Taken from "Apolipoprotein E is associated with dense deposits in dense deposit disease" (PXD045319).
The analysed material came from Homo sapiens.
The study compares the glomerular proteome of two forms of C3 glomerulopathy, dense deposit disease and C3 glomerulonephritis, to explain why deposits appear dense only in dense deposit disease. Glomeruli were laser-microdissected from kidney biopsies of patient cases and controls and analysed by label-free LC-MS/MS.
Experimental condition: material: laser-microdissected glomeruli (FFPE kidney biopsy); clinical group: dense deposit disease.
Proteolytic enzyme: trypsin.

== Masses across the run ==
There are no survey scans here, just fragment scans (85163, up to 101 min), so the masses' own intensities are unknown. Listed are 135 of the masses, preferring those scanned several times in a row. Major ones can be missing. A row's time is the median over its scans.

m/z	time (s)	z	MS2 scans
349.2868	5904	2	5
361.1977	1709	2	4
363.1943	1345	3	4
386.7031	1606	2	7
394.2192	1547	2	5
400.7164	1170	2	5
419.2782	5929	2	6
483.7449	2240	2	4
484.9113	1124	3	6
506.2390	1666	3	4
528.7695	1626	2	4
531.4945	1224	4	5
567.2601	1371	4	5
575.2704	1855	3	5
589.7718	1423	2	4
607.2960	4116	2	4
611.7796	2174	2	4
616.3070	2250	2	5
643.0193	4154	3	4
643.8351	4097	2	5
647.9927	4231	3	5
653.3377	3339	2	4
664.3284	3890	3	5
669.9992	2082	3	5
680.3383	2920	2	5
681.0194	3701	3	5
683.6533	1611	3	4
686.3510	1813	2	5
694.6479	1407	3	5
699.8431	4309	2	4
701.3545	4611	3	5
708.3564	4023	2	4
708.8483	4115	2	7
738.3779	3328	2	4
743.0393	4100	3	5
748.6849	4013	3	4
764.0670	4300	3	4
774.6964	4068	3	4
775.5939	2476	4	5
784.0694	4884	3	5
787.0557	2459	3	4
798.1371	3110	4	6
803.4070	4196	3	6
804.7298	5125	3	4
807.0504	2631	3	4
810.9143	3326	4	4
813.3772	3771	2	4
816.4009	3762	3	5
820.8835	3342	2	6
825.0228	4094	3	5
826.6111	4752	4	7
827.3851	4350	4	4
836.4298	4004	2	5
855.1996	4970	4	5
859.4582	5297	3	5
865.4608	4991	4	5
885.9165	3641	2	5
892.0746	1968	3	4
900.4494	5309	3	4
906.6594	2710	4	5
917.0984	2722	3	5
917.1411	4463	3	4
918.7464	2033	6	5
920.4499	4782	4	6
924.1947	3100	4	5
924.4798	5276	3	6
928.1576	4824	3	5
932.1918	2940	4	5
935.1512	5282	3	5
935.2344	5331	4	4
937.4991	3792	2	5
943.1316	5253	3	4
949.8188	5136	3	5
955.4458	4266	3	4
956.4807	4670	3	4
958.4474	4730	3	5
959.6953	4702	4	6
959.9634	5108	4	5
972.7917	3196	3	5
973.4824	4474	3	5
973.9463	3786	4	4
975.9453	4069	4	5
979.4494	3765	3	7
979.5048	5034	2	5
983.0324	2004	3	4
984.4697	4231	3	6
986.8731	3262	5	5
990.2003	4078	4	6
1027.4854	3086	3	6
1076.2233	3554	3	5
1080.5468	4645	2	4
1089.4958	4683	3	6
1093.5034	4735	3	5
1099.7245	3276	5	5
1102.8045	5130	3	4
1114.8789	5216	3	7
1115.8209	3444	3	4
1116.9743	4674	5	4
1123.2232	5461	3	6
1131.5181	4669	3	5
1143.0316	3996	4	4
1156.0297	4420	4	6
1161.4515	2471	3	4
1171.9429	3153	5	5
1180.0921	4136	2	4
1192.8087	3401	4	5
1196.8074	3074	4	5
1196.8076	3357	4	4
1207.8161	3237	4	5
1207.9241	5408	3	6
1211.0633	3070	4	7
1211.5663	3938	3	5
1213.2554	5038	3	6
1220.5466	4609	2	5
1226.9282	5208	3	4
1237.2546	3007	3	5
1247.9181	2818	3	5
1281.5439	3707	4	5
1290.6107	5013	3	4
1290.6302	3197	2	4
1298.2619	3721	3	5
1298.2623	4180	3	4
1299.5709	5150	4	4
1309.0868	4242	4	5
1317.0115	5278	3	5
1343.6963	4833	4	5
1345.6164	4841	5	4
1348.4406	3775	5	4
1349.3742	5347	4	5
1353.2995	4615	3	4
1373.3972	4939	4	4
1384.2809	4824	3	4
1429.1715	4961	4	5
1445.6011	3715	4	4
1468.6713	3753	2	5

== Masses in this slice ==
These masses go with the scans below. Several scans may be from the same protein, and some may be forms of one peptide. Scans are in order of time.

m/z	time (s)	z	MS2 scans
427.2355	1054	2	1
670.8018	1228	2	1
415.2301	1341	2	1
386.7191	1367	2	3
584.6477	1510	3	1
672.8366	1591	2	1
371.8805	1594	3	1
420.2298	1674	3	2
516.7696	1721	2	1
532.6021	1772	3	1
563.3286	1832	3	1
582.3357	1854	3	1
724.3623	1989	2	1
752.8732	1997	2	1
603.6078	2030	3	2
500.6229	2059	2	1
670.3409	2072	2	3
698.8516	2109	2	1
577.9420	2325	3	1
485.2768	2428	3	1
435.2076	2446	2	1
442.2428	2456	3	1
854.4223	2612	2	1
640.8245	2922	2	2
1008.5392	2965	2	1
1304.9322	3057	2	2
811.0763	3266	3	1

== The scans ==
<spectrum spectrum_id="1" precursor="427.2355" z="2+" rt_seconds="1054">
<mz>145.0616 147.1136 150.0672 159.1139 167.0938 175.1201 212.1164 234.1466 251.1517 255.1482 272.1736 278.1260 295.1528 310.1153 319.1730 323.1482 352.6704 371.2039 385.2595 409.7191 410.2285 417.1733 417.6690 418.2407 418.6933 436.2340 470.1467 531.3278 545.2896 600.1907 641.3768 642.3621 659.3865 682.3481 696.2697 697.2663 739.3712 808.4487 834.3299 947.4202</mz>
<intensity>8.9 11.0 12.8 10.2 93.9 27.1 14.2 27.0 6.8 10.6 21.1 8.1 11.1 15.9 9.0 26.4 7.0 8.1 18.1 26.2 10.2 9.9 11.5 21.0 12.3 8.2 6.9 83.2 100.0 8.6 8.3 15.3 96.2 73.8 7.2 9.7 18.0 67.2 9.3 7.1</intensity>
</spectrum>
ID: (cam)-HQIVGSR
Estimated probability: 50%
Other possibilities: H(cam)QIVGSR (40%)
Protein: Basement membrane-specific heparan sulfate proteoglycan core protein (HSPG2, P98160)
Ion assignments for the leading candidate: 175.1201 -> y(1), 319.1730 -> y(3), 418.2407 -> y(4), 531.3278 -> y(5), 659.3865 -> y(6), 323.1482 -> b(2), 436.2340 -> b(3), 641.3768 -> y(6)-H2O, 642.3621 -> y(6)-NH3, 167.0938 -> a(1), 295.1528 -> a(2), 145.0616 -> int GS

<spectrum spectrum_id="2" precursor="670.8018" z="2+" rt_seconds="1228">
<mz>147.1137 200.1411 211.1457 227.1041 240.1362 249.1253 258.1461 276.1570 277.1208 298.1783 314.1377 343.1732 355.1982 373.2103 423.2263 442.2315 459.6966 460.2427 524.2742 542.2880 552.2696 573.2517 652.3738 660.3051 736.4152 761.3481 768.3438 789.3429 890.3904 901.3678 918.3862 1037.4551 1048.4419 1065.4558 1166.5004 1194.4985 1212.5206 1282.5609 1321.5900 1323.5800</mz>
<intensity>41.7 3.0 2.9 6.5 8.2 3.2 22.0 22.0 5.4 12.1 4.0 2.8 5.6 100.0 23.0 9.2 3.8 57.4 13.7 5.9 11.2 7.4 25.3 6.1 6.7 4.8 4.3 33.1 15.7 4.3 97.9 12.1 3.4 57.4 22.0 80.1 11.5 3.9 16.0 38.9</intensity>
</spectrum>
ID: RGETESEEFEK
Estimated probability: 99%
Protein: Caldesmon (CALD1, Q05682)
Ion assignments: 147.1137 -> y(1), 276.1570 -> y(2), 423.2263 -> y(3), 552.2696 -> y(4), 768.3438 -> y(6), 343.1732 -> b(3), 660.3051 -> b(6), 789.3429 -> b(7), 918.3862 -> b(8), 459.6966 -> b(8)++, 1065.4558 -> b(9), 1194.4985 -> b(10), 258.1461 -> y(2)-H2O, 1166.5004 -> y(10)-H2O, 761.3481 -> a(7), 890.3904 -> a(8), 1037.4551 -> a(9), 249.1253 -> int EF-CO, 277.1208 -> int EF

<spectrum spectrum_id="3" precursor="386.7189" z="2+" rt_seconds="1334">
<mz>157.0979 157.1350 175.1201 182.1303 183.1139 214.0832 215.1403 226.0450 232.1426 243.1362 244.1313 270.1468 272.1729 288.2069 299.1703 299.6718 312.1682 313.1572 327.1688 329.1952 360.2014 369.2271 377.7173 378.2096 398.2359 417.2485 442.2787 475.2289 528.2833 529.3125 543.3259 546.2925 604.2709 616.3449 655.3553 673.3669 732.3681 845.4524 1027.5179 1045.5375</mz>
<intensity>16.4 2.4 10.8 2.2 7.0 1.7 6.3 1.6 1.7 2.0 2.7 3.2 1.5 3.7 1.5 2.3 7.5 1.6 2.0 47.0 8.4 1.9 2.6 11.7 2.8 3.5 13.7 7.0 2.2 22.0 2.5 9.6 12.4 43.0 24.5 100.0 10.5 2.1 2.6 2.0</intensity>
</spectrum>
ID: VGSSLPGR
Estimated probability: 99%
Protein: Basement membrane-specific heparan sulfate proteoglycan core protein (HSPG2, P98160)
Ion assignments: 175.1201 -> y(1), 232.1426 -> y(2), 329.1952 -> y(3), 442.2787 -> y(4), 529.3125 -> y(5), 616.3449 -> y(6), 673.3669 -> y(7), 157.0979 -> b(2), 244.1313 -> b(3), 312.1682 -> y(3)-NH3, 299.6718 -> y(6)-H2O++, 655.3553 -> y(7)-H2O, 377.7173 -> precursor-H2O++, 378.2096 -> precursor-NH3++

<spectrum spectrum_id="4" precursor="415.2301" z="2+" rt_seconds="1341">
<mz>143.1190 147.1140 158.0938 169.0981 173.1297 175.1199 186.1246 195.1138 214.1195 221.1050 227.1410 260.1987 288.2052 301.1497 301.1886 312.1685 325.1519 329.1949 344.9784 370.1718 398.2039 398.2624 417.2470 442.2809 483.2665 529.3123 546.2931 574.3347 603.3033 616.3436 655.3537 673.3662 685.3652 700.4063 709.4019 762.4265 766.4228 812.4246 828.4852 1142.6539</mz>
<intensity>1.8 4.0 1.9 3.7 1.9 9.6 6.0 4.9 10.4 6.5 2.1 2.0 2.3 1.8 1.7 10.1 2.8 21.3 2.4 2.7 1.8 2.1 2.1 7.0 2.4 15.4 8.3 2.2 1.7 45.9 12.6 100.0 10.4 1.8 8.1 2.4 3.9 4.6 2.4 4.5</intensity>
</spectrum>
Relative to scan 3, the neutral mass is about 57.02 Da heavier. Shared peaks include scan 3's y(1), y(3), y(4), y(5), y(6) and y(7). Moved by the same mass: that scan's b(2) to 214.1195, b(3) to 301.1497.
ID: (cam)-VGSSLPGR
Estimated probability: 85%
Protein: Basement membrane-specific heparan sulfate proteoglycan core protein (HSPG2, P98160)
Ion assignments: 175.1199 -> y(1), 329.1949 -> y(3), 442.2809 -> y(4), 529.3123 -> y(5), 616.3436 -> y(6), 673.3662 -> y(7), 214.1195 -> b(2), 301.1497 -> b(3), 158.0938 -> y(1)-NH3, 312.1685 -> y(3)-NH3, 370.1718 -> b(4)-H2O, 186.1246 -> a(2)

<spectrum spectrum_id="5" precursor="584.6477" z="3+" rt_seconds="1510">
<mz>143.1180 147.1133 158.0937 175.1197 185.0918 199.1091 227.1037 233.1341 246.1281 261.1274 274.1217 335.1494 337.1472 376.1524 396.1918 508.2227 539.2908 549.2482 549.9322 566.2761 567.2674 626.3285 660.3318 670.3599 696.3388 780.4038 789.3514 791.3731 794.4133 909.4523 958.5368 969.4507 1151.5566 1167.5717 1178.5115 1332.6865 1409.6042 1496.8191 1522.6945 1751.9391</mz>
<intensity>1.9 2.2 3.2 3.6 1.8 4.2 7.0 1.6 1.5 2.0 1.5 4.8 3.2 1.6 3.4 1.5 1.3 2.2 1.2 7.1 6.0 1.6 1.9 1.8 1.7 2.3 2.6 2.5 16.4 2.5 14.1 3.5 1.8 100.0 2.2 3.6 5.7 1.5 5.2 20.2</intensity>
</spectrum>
ID: SPAPK(me)PSDLRPGDVSSK
Estimated probability: 30%
Protein: Caldesmon (CALD1, Q05682), if the peptide is right
Ion assignments: 147.1133 -> y(1), 958.5368 -> y(9), 1496.8191 -> y(14), 185.0918 -> b(2), 794.4133 -> b(8), 1332.6865 -> b(13), 1751.9391 -> precursor

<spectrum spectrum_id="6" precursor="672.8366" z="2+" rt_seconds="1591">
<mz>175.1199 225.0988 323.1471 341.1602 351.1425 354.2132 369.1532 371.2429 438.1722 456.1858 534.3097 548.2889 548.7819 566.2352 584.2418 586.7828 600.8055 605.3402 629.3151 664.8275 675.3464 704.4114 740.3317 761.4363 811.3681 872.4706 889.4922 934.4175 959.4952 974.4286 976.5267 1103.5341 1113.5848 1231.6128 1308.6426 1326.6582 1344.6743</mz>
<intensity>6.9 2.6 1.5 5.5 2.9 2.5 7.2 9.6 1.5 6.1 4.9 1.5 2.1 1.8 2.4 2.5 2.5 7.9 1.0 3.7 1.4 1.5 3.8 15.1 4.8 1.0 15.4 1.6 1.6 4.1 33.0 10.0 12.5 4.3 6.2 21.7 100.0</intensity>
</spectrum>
ID: SGSHSQGVAYPVR
Estimated probability: 99%
Protein: Basement membrane-specific heparan sulfate proteoglycan core protein (HSPG2, P98160)
Ion assignments: 175.1199 -> y(1), 371.2429 -> y(3), 534.3097 -> y(4), 605.3402 -> y(5), 704.4114 -> y(6), 761.4363 -> y(7), 889.4922 -> y(8), 976.5267 -> y(9), 1113.5848 -> y(10), 600.8055 -> y(11)++, 629.3151 -> y(12)++, 369.1532 -> b(4), 456.1858 -> b(5), 584.2418 -> b(6), 740.3317 -> b(8), 811.3681 -> b(9), 974.4286 -> b(10), 354.2132 -> y(3)-NH3, 872.4706 -> y(8)-NH3, 959.4952 -> y(9)-NH3, 548.2889 -> y(10)-H2O++, 548.7819 -> y(10)-NH3++, 351.1425 -> b(4)-H2O, 438.1722 -> b(5)-H2O, 566.2352 -> b(6)-H2O, 341.1602 -> a(4), 1344.6743 -> precursor, 225.0988 -> int SH

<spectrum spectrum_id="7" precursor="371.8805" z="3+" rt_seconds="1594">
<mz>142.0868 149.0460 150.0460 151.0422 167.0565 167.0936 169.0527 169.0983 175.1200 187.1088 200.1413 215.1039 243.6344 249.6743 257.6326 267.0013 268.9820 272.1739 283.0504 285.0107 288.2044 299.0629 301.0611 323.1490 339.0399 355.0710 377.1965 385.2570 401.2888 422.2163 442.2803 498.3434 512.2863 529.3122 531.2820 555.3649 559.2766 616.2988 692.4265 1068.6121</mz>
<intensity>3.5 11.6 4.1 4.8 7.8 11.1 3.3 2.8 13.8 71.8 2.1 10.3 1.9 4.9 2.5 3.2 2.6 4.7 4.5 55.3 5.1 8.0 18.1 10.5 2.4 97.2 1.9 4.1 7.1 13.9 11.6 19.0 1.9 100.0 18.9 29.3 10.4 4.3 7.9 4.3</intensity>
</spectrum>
ID: H(cam)QVHGPLLR
Estimated probability: 40%
Other possibilities: (cam)-HQVHGPLLR (30%)
Protein: Basement membrane-specific heparan sulfate proteoglycan core protein (HSPG2, P98160), if the peptide is right
Ion assignments for the leading candidate: 175.1200 -> y(1), 288.2044 -> y(2), 401.2888 -> y(3), 498.3434 -> y(4), 249.6743 -> y(4)++, 555.3649 -> y(5), 692.4265 -> y(6), 323.1490 -> b(2), 422.2163 -> b(3), 559.2766 -> b(4), 616.2988 -> b(5), 167.0936 -> a(1), 531.2820 -> a(4)

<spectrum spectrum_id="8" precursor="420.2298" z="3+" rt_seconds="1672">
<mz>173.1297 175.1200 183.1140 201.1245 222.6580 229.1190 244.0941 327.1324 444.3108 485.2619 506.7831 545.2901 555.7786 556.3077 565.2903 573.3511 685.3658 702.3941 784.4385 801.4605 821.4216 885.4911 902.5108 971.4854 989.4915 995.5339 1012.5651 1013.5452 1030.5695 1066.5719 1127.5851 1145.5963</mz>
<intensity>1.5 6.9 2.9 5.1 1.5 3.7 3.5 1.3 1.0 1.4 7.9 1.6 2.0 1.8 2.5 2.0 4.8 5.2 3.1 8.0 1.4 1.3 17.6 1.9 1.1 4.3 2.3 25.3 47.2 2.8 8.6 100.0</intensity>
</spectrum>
ID: IDQTVEELRR
Estimated probability: 99%
Protein: Apolipoprotein A-IV (APOA4, P06727)
Ion assignments: 175.1200 -> y(1), 444.3108 -> y(3), 222.6580 -> y(3)++, 573.3511 -> y(4), 702.3941 -> y(5), 801.4605 -> y(6), 902.5108 -> y(7), 1030.5695 -> y(8), 1145.5963 -> y(9), 229.1190 -> b(2), 685.3658 -> y(5)-NH3, 784.4385 -> y(6)-NH3, 885.4911 -> y(7)-NH3, 1012.5651 -> y(8)-H2O, 1013.5452 -> y(8)-NH3, 506.7831 -> y(8)-H2O++, 1127.5851 -> y(9)-H2O, 201.1245 -> a(2), 244.0941 -> int DQ

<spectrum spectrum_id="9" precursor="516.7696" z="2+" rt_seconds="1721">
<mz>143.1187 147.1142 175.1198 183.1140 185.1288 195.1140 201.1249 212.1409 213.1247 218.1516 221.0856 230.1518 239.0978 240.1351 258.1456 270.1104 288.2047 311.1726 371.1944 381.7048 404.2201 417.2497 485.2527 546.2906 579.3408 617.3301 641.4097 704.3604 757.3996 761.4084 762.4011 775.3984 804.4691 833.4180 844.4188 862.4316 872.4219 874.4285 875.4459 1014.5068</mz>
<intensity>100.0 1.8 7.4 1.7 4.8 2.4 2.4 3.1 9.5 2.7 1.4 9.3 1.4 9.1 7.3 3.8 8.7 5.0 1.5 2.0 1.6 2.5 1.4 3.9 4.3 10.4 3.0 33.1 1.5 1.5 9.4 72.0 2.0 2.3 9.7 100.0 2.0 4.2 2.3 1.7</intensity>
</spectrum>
ID: (cam)-ISASAEELR
Estimated probability: 80%
Protein: Apolipoprotein A-IV (APOA4, P06727), if the peptide is right
Ion assignments: 175.1198 -> y(1), 288.2047 -> y(2), 417.2497 -> y(3), 546.2906 -> y(4), 617.3301 -> y(5), 704.3604 -> y(6), 775.3984 -> y(7), 862.4316 -> y(8), 258.1456 -> b(2), 844.4188 -> y(8)-H2O, 240.1351 -> b(2)-H2O, 311.1726 -> b(3)-H2O, 143.1187 -> a(1), 230.1518 -> a(2)

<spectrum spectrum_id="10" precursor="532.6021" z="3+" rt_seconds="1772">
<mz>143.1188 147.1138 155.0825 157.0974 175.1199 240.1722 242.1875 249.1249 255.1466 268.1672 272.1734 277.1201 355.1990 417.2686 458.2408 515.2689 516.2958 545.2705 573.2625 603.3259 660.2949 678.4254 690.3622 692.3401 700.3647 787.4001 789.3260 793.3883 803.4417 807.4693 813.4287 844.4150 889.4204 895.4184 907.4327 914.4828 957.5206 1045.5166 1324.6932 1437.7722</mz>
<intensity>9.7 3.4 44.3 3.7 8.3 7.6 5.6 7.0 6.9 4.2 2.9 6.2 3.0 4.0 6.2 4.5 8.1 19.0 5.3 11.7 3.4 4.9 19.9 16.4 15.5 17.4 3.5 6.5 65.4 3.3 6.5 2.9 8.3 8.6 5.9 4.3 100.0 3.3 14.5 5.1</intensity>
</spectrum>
ID: RGETESEEFEK(me)LK
Estimated probability: 30%
Other possibilities: RGETESEEFE(me)KLK (5%)
Protein: Caldesmon (CALD1, Q05682), if the peptide is right
Ion assignments for the leading candidate: 147.1138 -> y(1), 678.4254 -> y(5), 807.4693 -> y(6), 573.2625 -> b(5), 660.2949 -> b(6), 789.3260 -> b(7), 242.1875 -> y(2)-H2O, 545.2705 -> a(5)

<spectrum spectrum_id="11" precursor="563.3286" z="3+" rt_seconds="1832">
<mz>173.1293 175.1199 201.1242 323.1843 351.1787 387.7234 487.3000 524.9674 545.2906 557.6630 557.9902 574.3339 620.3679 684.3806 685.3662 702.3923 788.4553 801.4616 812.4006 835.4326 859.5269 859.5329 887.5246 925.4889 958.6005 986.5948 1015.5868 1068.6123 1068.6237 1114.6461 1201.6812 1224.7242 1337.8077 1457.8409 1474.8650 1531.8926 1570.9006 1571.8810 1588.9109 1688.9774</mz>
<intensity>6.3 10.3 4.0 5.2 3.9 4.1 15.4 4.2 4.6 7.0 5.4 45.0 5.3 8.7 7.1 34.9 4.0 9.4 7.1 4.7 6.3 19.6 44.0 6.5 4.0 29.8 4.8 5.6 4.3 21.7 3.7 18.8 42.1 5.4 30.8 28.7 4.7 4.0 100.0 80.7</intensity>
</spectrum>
ID: VGGHLRPGIVQSGGVVR
Estimated probability: 99%
Protein: Basement membrane-specific heparan sulfate proteoglycan core protein (HSPG2, P98160)
Ion assignments: 175.1199 -> y(1), 487.3000 -> y(5), 574.3339 -> y(6), 702.3923 -> y(7), 801.4616 -> y(8), 1068.6123 -> y(11), 1224.7242 -> y(12), 1337.8077 -> y(13), 1474.8650 -> y(14), 1531.8926 -> y(15), 1588.9109 -> y(16), 351.1787 -> b(4), 620.3679 -> b(6), 387.7234 -> b(8)++, 887.5246 -> b(9), 986.5948 -> b(10), 1114.6461 -> b(11), 1201.6812 -> b(12), 684.3806 -> y(7)-H2O, 685.3662 -> y(7)-NH3, 1457.8409 -> y(14)-NH3, 1570.9006 -> y(16)-H2O, 1571.8810 -> y(16)-NH3, 323.1843 -> a(4), 859.5329 -> a(9), 958.6005 -> a(10)

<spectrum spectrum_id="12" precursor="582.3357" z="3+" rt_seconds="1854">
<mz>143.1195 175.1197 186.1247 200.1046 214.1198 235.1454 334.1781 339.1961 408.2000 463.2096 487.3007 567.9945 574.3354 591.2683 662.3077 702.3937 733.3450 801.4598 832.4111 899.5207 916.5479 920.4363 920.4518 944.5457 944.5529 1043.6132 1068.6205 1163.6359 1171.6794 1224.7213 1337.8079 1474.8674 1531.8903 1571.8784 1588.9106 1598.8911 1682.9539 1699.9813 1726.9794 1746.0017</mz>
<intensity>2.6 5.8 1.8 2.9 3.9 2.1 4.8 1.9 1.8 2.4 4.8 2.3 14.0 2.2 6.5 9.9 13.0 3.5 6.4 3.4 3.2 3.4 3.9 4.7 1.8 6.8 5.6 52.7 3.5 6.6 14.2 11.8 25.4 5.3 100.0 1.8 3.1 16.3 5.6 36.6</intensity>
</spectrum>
Against scan 11, this peptide measures about 57.02 Da heavier. The peaks in common include scan 11's y(7), y(8), y(11), y(12), y(13), y(14), y(15) and y(16). Shifted by that mass: that scan's b(4) to 408.2000, b(9) to 944.5457, b(10) to 1043.6132, b(11) to 1171.6794.
ID: (cam)-VGGHLRPGIVQSGGVVR
Estimated probability: 75%
Other possibilities: VGGH(cam)LRPGIVQSGGVVR (5%)
Protein: Basement membrane-specific heparan sulfate proteoglycan core protein (HSPG2, P98160), if the peptide is right
Ion assignments for the leading candidate: 175.1197 -> y(1), 487.3007 -> y(5), 574.3354 -> y(6), 702.3937 -> y(7), 801.4598 -> y(8), 1068.6205 -> y(11), 1224.7213 -> y(12), 1337.8079 -> y(13), 1474.8674 -> y(14), 1531.8903 -> y(15), 1588.9106 -> y(16), 214.1198 -> b(2), 408.2000 -> b(4), 339.1961 -> b(6)++, 944.5457 -> b(9), 1043.6132 -> b(10), 1171.6794 -> b(11), 1571.8784 -> y(16)-NH3, 186.1247 -> a(2), 916.5479 -> a(9)

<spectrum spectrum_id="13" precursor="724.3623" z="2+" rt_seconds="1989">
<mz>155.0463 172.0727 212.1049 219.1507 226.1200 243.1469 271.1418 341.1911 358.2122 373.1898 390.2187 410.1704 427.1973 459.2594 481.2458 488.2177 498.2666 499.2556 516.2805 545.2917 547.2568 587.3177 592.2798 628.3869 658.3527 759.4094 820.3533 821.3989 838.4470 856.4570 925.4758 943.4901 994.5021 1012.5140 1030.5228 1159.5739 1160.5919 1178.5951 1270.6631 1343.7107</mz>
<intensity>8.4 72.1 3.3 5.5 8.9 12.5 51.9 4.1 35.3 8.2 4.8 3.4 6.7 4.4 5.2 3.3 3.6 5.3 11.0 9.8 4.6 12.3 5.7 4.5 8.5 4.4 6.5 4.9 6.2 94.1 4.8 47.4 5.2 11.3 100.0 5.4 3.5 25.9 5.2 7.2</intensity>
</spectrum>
ID: GNVFSSPTAAGTPNK
Estimated probability: 99%
Protein: Caldesmon (CALD1, Q05682)
Ion assignments: 358.2122 -> y(3), 459.2594 -> y(4), 516.2805 -> y(5), 587.3177 -> y(6), 658.3527 -> y(7), 759.4094 -> y(8), 856.4570 -> y(9), 943.4901 -> y(10), 1030.5228 -> y(11), 172.0727 -> b(2), 271.1418 -> b(3), 592.2798 -> b(6), 498.2666 -> y(5)-H2O, 499.2556 -> y(5)-NH3, 838.4470 -> y(9)-H2O, 925.4758 -> y(10)-H2O, 1012.5140 -> y(11)-H2O, 1159.5739 -> y(12)-H2O, 155.0463 -> b(2)-NH3, 488.2177 -> b(5)-NH3, 243.1469 -> a(3), 212.1049 -> int PN

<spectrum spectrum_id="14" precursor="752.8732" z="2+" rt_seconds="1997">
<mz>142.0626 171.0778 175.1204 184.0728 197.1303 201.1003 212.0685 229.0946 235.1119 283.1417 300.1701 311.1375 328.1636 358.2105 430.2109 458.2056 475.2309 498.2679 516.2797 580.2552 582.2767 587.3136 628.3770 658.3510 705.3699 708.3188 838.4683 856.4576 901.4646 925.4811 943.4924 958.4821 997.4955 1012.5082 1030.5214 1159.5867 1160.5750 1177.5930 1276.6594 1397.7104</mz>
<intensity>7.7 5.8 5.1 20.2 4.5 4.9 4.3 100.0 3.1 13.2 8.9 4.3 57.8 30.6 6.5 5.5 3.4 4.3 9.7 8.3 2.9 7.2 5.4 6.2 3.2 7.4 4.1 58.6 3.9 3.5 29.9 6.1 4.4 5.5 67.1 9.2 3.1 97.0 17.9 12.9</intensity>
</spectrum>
Against scan 13, the neutral mass is about 57.02 Da heavier. The peaks in common include that scan's y(3), y(5), y(6), y(7), y(9), y(10) and y(11). Shifted by that mass: that scan's b(2) to 229.0946, b(3) to 328.1636.
ID: (cam)-GNVFSSPTAAGTPNK
Estimated probability: 55%
Protein: Caldesmon (CALD1, Q05682), if the peptide is right
Ion assignments: 358.2105 -> y(3), 516.2797 -> y(5), 587.3136 -> y(6), 658.3510 -> y(7), 856.4576 -> y(9), 943.4924 -> y(10), 1030.5214 -> y(11), 1177.5930 -> y(12), 1276.6594 -> y(13), 229.0946 -> b(2), 328.1636 -> b(3), 475.2309 -> b(4), 498.2679 -> y(5)-H2O, 925.4811 -> y(10)-H2O, 1012.5082 -> y(11)-H2O, 1159.5867 -> y(12)-H2O, 1160.5750 -> y(12)-NH3, 212.0685 -> b(2)-NH3, 311.1375 -> b(3)-NH3, 458.2056 -> b(4)-NH3, 201.1003 -> a(2), 300.1701 -> a(3)

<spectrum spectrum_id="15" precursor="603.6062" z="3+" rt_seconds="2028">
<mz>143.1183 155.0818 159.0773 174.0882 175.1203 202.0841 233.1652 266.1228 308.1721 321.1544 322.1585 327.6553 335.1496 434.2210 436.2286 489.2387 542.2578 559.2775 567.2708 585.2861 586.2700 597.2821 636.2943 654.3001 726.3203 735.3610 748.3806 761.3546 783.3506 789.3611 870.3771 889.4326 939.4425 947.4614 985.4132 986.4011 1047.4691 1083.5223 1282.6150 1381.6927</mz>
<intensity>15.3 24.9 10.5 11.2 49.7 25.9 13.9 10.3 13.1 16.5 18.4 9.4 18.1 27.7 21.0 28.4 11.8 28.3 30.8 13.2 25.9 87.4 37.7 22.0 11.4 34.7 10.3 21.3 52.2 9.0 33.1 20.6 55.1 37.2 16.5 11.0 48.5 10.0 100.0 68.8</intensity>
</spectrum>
ID: (cam)-LHQMSVADSGEYVC(cam)R
Estimated probability: 65%
Other possibilities: LH(cam)QMSVADSGEYVC(cam)R (5%)
Protein: Basement membrane-specific heparan sulfate proteoglycan core protein (HSPG2, P98160), if the peptide is right
Ion assignments for the leading candidate: 175.1203 -> y(1), 335.1496 -> y(2), 434.2210 -> y(3), 597.2821 -> y(4), 726.3203 -> y(5), 783.3506 -> y(6), 870.3771 -> y(7), 985.4132 -> y(8), 308.1721 -> b(2), 436.2286 -> b(3), 567.2708 -> b(4), 654.3001 -> b(5), 327.6553 -> b(5)++, 939.4425 -> b(8), 542.2578 -> b(10)++, 636.2943 -> b(5)-H2O, 735.3610 -> b(6)-H2O, 143.1183 -> a(1), 266.1228 -> int HQ

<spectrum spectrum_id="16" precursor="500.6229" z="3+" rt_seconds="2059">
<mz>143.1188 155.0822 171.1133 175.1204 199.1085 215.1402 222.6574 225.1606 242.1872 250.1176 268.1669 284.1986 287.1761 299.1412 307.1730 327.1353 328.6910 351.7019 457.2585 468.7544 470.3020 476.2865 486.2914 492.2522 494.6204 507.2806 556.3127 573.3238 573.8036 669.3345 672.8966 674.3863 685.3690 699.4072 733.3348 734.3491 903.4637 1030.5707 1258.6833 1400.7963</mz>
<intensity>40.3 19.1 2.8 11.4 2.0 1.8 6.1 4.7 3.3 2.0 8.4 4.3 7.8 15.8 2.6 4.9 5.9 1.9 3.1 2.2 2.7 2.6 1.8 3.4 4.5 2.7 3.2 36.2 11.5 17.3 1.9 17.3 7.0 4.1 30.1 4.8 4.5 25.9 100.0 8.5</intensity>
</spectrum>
Against scan 8, the neutral mass is about 241.18 Da heavier. Shared peaks include that scan's y(1), y(3)++ and y(8). Moved by the same mass: that scan's b(2) to 470.3020 (b(4) here).
ID: VK(me)IDQTVEELRR
Estimated probability: 90%
Protein: Apolipoprotein A-IV (APOA4, P06727)
Ion assignments: 175.1204 -> y(1), 222.6574 -> y(3)++, 287.1761 -> y(4)++, 351.7019 -> y(5)++, 1030.5707 -> y(8), 1258.6833 -> y(10), 1400.7963 -> y(11), 242.1872 -> b(2), 470.3020 -> b(4), 699.4072 -> b(6), 685.3690 -> y(5)-NH3, 507.2806 -> y(8)-NH3++, 225.1606 -> b(2)-NH3, 494.6204 -> precursor-H2O+++

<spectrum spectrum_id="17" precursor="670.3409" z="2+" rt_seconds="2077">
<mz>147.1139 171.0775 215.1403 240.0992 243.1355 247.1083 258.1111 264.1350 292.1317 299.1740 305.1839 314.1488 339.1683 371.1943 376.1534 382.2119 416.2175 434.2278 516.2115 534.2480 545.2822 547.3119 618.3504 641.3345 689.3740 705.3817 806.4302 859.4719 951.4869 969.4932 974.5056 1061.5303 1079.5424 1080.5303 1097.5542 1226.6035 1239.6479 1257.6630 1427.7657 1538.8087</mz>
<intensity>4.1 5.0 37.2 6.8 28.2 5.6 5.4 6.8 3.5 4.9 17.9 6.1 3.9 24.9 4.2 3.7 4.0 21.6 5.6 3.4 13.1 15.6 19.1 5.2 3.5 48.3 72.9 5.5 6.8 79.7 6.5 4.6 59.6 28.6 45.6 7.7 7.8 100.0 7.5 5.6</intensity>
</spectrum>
ID: LEQYTSAIEGTK
Estimated probability: 99%
Protein: Caldesmon (CALD1, Q05682)
Ion assignments: 147.1139 -> y(1), 305.1839 -> y(3), 434.2278 -> y(4), 547.3119 -> y(5), 618.3504 -> y(6), 705.3817 -> y(7), 806.4302 -> y(8), 969.4932 -> y(9), 1097.5542 -> y(10), 1226.6035 -> y(11), 243.1355 -> b(2), 371.1943 -> b(3), 416.2175 -> y(4)-H2O, 951.4869 -> y(9)-H2O, 1079.5424 -> y(10)-H2O, 1080.5303 -> y(10)-NH3, 215.1403 -> a(2), 240.0992 -> int EQ-H2O, 258.1111 -> int EQ, 264.1350 -> int QY-CO, 292.1317 -> int QY

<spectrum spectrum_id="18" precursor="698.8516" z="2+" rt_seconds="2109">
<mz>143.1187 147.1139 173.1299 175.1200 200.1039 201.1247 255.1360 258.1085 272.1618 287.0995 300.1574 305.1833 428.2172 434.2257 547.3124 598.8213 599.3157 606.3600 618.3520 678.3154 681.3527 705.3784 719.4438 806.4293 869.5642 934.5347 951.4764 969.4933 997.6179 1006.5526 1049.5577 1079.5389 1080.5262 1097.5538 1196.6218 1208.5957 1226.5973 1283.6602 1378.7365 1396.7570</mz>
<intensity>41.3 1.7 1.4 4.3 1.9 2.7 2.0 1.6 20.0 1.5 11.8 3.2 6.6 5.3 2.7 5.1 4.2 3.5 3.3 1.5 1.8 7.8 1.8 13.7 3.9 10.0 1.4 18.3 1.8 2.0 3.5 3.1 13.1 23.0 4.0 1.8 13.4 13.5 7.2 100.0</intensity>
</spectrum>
Relative to scan 17, this peptide measures about 57.02 Da heavier. The peaks in common include scan 17's y(4), y(5), y(6), y(7), y(8), y(9), y(10) and y(11). Shifted by that mass: scan 17's b(2) to 300.1574, b(3) to 428.2172.
ID: (cam)-LEQYTSAIEGTK
Estimated probability: 75%
Protein: Caldesmon (CALD1, Q05682), if the peptide is right
Ion assignments: 147.1139 -> y(1), 305.1833 -> y(3), 434.2257 -> y(4), 547.3124 -> y(5), 618.3520 -> y(6), 705.3784 -> y(7), 806.4293 -> y(8), 969.4933 -> y(9), 1097.5538 -> y(10), 1226.5973 -> y(11), 300.1574 -> b(2), 428.2172 -> b(3), 951.4764 -> y(9)-H2O, 1079.5389 -> y(10)-H2O, 1080.5262 -> y(10)-NH3, 1208.5957 -> y(11)-H2O, 143.1187 -> a(1), 272.1618 -> a(2), 258.1085 -> int EQ

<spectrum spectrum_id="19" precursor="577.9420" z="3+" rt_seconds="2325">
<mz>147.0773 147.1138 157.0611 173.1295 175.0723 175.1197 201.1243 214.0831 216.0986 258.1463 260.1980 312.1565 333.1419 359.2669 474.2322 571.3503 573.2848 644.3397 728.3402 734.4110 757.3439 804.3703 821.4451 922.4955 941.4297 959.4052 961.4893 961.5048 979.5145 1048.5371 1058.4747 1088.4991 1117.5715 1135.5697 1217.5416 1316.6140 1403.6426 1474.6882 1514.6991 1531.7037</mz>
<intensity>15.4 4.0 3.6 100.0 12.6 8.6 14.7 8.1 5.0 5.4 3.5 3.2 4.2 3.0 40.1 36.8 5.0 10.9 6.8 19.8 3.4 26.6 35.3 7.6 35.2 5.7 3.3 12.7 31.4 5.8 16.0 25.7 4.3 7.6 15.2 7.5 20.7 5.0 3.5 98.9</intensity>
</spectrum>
ID: SIGASVEFHC(cam)AVPSDR
Estimated probability: 99%
Protein: Basement membrane-specific heparan sulfate proteoglycan core protein (HSPG2, P98160)
Ion assignments: 175.1197 -> y(1), 474.2322 -> y(4), 644.3397 -> y(6), 804.3703 -> y(7), 941.4297 -> y(8), 1217.5416 -> y(10), 1316.6140 -> y(11), 1403.6426 -> y(12), 1474.6882 -> y(13), 1531.7037 -> y(14), 201.1243 -> b(2), 258.1463 -> b(3), 757.3439 -> y(14)-H2O++, 173.1295 -> a(2), 216.0986 -> int GAS
Looks chimeric with: SSGTSYPDVLK, 2+, precursor 577.29. Ions: 147.1138 -> y(1), 175.0723 -> b(2), 260.1980 -> y(2), 333.1419 -> b(4), 359.2669 -> y(3), 571.3503 -> y(5), 734.4110 -> y(6), 821.4451 -> y(7), 922.4955 -> y(8), 979.5145 -> y(9)

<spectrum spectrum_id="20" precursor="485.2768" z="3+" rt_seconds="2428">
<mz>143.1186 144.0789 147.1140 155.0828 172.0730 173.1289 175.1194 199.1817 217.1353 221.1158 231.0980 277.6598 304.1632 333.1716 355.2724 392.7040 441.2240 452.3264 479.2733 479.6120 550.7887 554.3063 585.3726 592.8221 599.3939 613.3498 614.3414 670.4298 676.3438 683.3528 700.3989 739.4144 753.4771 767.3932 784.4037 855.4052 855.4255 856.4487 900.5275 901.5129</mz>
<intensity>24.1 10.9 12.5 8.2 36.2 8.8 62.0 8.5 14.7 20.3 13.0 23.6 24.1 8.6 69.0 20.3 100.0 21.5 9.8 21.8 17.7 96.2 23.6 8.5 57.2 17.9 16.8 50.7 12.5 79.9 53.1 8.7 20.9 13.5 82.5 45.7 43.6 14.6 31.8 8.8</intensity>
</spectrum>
ID: K(me)LVPFATELHER
Estimated probability: 90%
Protein: Apolipoprotein A-IV (APOA4, P06727)
Ion assignments: 175.1194 -> y(1), 304.1632 -> y(2), 441.2240 -> y(3), 221.1158 -> y(3)++, 554.3063 -> y(4), 277.6598 -> y(4)++, 683.3528 -> y(5), 784.4037 -> y(6), 392.7040 -> y(6)++, 855.4255 -> y(7), 355.2724 -> b(3), 452.3264 -> b(4), 599.3939 -> b(5), 670.4298 -> b(6), 900.5275 -> b(8), 333.1716 -> y(5)-H2O++, 753.4771 -> b(7)-H2O, 479.2733 -> precursor-H2O+++, 479.6120 -> precursor-NH3+++, 231.0980 -> int TE

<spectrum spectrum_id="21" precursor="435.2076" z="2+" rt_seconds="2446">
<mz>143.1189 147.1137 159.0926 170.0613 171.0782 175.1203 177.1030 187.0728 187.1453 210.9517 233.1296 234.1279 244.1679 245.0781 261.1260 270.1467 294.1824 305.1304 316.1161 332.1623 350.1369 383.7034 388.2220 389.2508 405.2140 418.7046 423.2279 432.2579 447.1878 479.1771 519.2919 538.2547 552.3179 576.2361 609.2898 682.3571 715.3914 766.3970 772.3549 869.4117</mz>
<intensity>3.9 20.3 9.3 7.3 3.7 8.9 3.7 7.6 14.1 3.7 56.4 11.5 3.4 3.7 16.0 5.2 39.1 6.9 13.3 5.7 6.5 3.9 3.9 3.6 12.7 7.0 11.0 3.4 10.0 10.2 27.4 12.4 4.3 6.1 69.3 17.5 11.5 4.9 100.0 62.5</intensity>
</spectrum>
ID: PYADEFK
Estimated probability: 99%
Protein: Apolipoprotein A-IV (APOA4, P06727)
Ion assignments: 147.1137 -> y(1), 294.1824 -> y(2), 423.2279 -> y(3), 538.2547 -> y(4), 609.2898 -> y(5), 772.3549 -> y(6), 261.1260 -> b(2), 332.1623 -> b(3), 447.1878 -> b(4), 576.2361 -> b(5), 405.2140 -> y(3)-H2O, 233.1296 -> a(2), 869.4117 -> precursor, 187.0728 -> int AD, 245.0781 -> int DE, 316.1161 -> int ADE, 350.1369 -> int YAD, 479.1771 -> int YADE

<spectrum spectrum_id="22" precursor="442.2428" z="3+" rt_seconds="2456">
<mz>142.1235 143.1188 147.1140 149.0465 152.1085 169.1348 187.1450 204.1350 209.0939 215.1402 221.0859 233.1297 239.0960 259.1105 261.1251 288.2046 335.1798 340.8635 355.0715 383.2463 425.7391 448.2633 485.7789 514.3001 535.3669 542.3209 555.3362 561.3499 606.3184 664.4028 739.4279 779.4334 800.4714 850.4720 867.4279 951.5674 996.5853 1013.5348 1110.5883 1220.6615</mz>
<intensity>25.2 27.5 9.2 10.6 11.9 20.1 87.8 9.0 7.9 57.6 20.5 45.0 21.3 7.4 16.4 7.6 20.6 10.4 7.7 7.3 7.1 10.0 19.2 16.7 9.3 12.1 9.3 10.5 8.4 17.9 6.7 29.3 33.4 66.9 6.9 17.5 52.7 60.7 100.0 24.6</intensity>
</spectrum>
ID: LTPYADEFK(me)VK
Estimated probability: 75%
Other possibilities: LTPYADEFKVK(me) (10%)
Protein: Apolipoprotein A-IV (APOA4, P06727)
Ion assignments for the leading candidate: 147.1140 -> y(1), 535.3669 -> y(4), 664.4028 -> y(5), 779.4334 -> y(6), 850.4720 -> y(7), 425.7391 -> y(7)++, 1013.5348 -> y(8), 1110.5883 -> y(9), 606.3184 -> y(10)++, 215.1402 -> b(2), 187.1450 -> a(2), 233.1297 -> int PY-CO, 261.1251 -> int PY

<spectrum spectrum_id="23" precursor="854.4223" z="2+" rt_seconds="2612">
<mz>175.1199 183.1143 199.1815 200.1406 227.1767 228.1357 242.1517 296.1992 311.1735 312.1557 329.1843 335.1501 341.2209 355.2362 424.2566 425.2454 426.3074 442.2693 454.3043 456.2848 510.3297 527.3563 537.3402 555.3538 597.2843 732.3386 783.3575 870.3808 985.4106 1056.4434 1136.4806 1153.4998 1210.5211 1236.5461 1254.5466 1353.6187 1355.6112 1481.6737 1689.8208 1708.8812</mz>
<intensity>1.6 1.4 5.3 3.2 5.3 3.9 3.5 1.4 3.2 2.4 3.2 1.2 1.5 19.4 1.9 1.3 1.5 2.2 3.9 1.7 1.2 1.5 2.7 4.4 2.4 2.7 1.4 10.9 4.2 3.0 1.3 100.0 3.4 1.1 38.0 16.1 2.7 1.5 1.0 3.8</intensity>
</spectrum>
ID: LLQVTPADSGEYVC(cam)R
Estimated probability: 99%
Protein: Basement membrane-specific heparan sulfate proteoglycan core protein (HSPG2, P98160)
Ion assignments: 175.1199 -> y(1), 335.1501 -> y(2), 597.2843 -> y(4), 870.3808 -> y(7), 985.4106 -> y(8), 1056.4434 -> y(9), 1153.4998 -> y(10), 1254.5466 -> y(11), 1353.6187 -> y(12), 1481.6737 -> y(13), 227.1767 -> b(2), 355.2362 -> b(3), 454.3043 -> b(4), 555.3538 -> b(5), 1136.4806 -> y(10)-NH3, 1236.5461 -> y(11)-H2O, 732.3386 -> y(13)-H2O++, 537.3402 -> b(5)-H2O, 199.1815 -> a(2), 426.3074 -> a(4), 527.3563 -> a(5), 200.1406 -> int QV-CO, 228.1357 -> int QV, 242.1517 -> int LQ, 311.1735 -> int QVT-H2O, 329.1843 -> int QVT, 341.2209 -> int LQV, 442.2693 -> int LQVT

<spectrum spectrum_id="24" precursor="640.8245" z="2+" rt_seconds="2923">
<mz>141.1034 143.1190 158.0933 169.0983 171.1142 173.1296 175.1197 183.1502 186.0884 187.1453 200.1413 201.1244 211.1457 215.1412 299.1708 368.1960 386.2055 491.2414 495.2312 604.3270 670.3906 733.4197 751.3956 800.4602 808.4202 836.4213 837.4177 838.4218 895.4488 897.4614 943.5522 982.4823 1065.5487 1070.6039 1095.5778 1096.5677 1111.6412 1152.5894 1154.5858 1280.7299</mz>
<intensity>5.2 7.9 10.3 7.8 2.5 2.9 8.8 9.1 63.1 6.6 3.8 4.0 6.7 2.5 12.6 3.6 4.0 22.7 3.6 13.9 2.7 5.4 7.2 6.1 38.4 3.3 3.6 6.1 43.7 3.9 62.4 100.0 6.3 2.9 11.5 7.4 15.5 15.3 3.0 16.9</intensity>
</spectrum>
ID: (cam)-AGLSSGFIGC(cam)VR
Estimated probability: 85%
Protein: Basement membrane-specific heparan sulfate proteoglycan core protein (HSPG2, P98160)
Ion assignments: 175.1197 -> y(1), 491.2414 -> y(4), 604.3270 -> y(5), 751.3956 -> y(6), 808.4202 -> y(7), 895.4488 -> y(8), 982.4823 -> y(9), 1152.5894 -> y(11), 186.0884 -> b(2), 299.1708 -> b(3), 386.2055 -> b(4), 368.1960 -> b(4)-H2O, 158.0933 -> a(2), 143.1190 -> int GL-CO, 171.1142 -> int GL, 173.1296 -> int LS-CO, 201.1244 -> int LS

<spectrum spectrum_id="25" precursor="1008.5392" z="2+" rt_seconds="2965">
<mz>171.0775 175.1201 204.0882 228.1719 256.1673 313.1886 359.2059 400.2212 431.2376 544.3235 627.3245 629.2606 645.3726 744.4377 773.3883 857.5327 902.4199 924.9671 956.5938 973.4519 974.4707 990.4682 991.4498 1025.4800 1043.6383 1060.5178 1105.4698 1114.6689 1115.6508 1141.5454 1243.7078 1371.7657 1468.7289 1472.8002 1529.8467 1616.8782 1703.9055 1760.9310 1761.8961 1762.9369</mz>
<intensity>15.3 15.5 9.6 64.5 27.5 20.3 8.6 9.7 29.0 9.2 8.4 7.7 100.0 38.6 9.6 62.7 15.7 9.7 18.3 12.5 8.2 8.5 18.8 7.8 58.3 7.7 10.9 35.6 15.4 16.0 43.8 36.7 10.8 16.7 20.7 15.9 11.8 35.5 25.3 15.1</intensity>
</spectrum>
ID: (cam)-VVGSSGTQEASVLVTIQQR
Estimated probability: 55%
Protein: Basement membrane-specific heparan sulfate proteoglycan core protein (HSPG2, P98160), if the peptide is right
Ion assignments: 175.1201 -> y(1), 431.2376 -> y(3), 544.3235 -> y(4), 645.3726 -> y(5), 744.4377 -> y(6), 857.5327 -> y(7), 956.5938 -> y(8), 1043.6383 -> y(9), 1114.6689 -> y(10), 1243.7078 -> y(11), 1371.7657 -> y(12), 1472.8002 -> y(13), 1529.8467 -> y(14), 1616.8782 -> y(15), 1703.9055 -> y(16), 1760.9310 -> y(17), 256.1673 -> b(2), 313.1886 -> b(3), 400.2212 -> b(4), 773.3883 -> b(8), 902.4199 -> b(9), 973.4519 -> b(10), 1060.5178 -> b(11), 627.3245 -> b(7)-H2O, 1141.5454 -> b(12)-H2O, 228.1719 -> a(2)

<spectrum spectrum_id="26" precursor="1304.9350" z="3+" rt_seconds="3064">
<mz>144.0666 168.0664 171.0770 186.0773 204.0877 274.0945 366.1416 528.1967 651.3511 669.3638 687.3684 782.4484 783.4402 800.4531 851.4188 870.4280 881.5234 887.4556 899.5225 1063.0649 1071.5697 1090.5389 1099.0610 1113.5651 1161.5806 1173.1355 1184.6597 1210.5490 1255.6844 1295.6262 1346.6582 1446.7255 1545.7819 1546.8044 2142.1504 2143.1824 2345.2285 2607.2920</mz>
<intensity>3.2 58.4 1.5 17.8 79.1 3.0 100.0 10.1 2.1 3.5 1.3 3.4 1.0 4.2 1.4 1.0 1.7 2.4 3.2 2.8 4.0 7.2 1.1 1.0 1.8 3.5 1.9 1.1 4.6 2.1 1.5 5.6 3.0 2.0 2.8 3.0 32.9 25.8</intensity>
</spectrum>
ID: SLTQGSLIVGDLAPVNGTSQGK with an N-glycan of about 1769 Da, composition not settled, taking the precursor as the M+2 isotope peak
Estimated probability: 90%
Protein: Basement membrane-specific heparan sulfate proteoglycan core protein (HSPG2, P98160)
Ion assignments: 887.4556 -> y(9), 687.3684 -> b(7), 800.4531 -> b(8), 899.5225 -> b(9), 1071.5697 -> b(11), 1184.6597 -> b(12), 1255.6844 -> b(13), 870.4280 -> y(9)-NH3, 669.3638 -> b(7)-H2O, 782.4484 -> b(8)-H2O, 144.0666 -> HexNAc fragment, 168.0664 -> HexNAc-2H2O, 186.0773 -> HexNAc-H2O, 204.0877 -> HexNAc, 366.1416 -> HexHexNAc, 528.1967 -> Hex2HexNAc, 2142.1504 -> Y0, 2345.2285 -> Y1

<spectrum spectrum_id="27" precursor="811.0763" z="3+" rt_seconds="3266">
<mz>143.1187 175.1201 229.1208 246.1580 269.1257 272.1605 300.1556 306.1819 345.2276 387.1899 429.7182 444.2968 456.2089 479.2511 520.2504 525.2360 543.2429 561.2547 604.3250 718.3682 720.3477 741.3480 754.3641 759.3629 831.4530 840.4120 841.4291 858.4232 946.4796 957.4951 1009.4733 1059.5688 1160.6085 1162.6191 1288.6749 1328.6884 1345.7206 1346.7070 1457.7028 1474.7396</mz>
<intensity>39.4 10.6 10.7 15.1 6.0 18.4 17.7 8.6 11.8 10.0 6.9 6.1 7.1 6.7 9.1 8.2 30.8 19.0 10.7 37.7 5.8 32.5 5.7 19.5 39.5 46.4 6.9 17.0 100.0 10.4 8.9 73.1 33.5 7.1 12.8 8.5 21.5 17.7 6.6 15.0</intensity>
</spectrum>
ID: (cam)-IESSSPTVVEGQTLDLNC(cam)VVAR
Estimated probability: 65%
Other possibilities: IE(cam)SSSPTVVEGQTLDLNC(cam)VVAR (5%)
Protein: Basement membrane-specific heparan sulfate proteoglycan core protein (HSPG2, P98160), if the peptide is right
Ion assignments for the leading candidate: 175.1201 -> y(1), 246.1580 -> y(2), 345.2276 -> y(3), 444.2968 -> y(4), 604.3250 -> y(5), 718.3682 -> y(6), 831.4530 -> y(7), 946.4796 -> y(8), 1059.5688 -> y(9), 1160.6085 -> y(10), 1288.6749 -> y(11), 1474.7396 -> y(13), 300.1556 -> b(2), 387.1899 -> b(3), 561.2547 -> b(5), 759.3629 -> b(7), 858.4232 -> b(8), 957.4951 -> b(9), 1328.6884 -> y(12)-NH3, 1457.7028 -> y(13)-NH3, 456.2089 -> b(4)-H2O, 543.2429 -> b(5)-H2O, 741.3480 -> b(7)-H2O, 840.4120 -> b(8)-H2O, 143.1187 -> a(1), 272.1605 -> a(2), 229.1208 -> int VE

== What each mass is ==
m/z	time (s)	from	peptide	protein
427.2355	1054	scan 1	(cam)-HQIVGSR (site uncertain)	HSPG2
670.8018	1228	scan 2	RGETESEEFEK	CALD1
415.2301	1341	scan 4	(cam)-VGSSLPGR	HSPG2
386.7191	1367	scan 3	VGSSLPGR	HSPG2
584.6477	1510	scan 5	SPAPK(me)PSDLRPGDVSSK (only a guess)	CALD1, if the peptide is right
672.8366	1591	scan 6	SGSHSQGVAYPVR	HSPG2
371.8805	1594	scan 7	H(cam)QVHGPLLR (only a guess)	HSPG2, if the peptide is right
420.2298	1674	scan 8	IDQTVEELRR	APOA4
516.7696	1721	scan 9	(cam)-ISASAEELR (uncertain)	APOA4, if the peptide is right
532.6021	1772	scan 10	RGETESEEFEK(me)LK (only a guess)	CALD1, if the peptide is right
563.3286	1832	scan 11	VGGHLRPGIVQSGGVVR	HSPG2
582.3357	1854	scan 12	(cam)-VGGHLRPGIVQSGGVVR (uncertain)	HSPG2, if the peptide is right
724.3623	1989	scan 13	GNVFSSPTAAGTPNK	CALD1
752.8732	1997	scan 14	(cam)-GNVFSSPTAAGTPNK (uncertain)	CALD1, if the peptide is right
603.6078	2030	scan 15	(cam)-LHQMSVADSGEYVC(cam)R (uncertain)	HSPG2, if the peptide is right
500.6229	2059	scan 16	VK(me)IDQTVEELRR	APOA4
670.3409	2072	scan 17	LEQYTSAIEGTK	CALD1
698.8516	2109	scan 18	(cam)-LEQYTSAIEGTK (uncertain)	CALD1, if the peptide is right
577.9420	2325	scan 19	SIGASVEFHC(cam)AVPSDR	HSPG2
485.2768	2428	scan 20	K(me)LVPFATELHER	APOA4
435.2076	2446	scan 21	PYADEFK	APOA4
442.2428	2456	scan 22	LTPYADEFK(me)VK (site uncertain)	APOA4
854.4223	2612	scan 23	LLQVTPADSGEYVC(cam)R	HSPG2
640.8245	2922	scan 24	(cam)-AGLSSGFIGC(cam)VR	HSPG2
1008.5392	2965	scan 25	(cam)-VVGSSGTQEASVLVTIQQR (uncertain)	HSPG2, if the peptide is right
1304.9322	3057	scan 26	SLTQGSLIVGDLAPVNGTSQGK plus an N-glycan near 1769 Da; its composition is open, taking the precursor as the M+2 isotope peak	HSPG2
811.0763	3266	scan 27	(cam)-IESSSPTVVEGQTLDLNC(cam)VVAR (uncertain)	HSPG2, if the peptide is right

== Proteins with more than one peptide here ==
- Scans 1, 3, 4, 6, 11, 19, 23, 24 and 26: 8 peptides of Basement membrane-specific heparan sulfate proteoglycan core protein (HSPG2, P98160). These scans cover residues 2490-2504, 2525-2537, 2578-2584, 3335-3342, 3412-3427, 3525-3541, 3765-3786 and 3810-3821 of its 4391 residues. Scans 7, 12, 15, 25 and 27 may belong here too.
- Scans 2, 13 and 17: 3 peptides of Caldesmon (CALD1, Q05682). These scans cover residues 543-553, 679-690 and 719-733 of its 793 residues. Scans 5, 10, 14 and 18 may belong here too.
- Scans 8, 16, 20, 21 and 22: 5 peptides of Apolipoprotein A-IV (APOA4, P06727). These scans cover residues 79-90 and 201-221 of its 396 residues. Scan 9 may belong here too.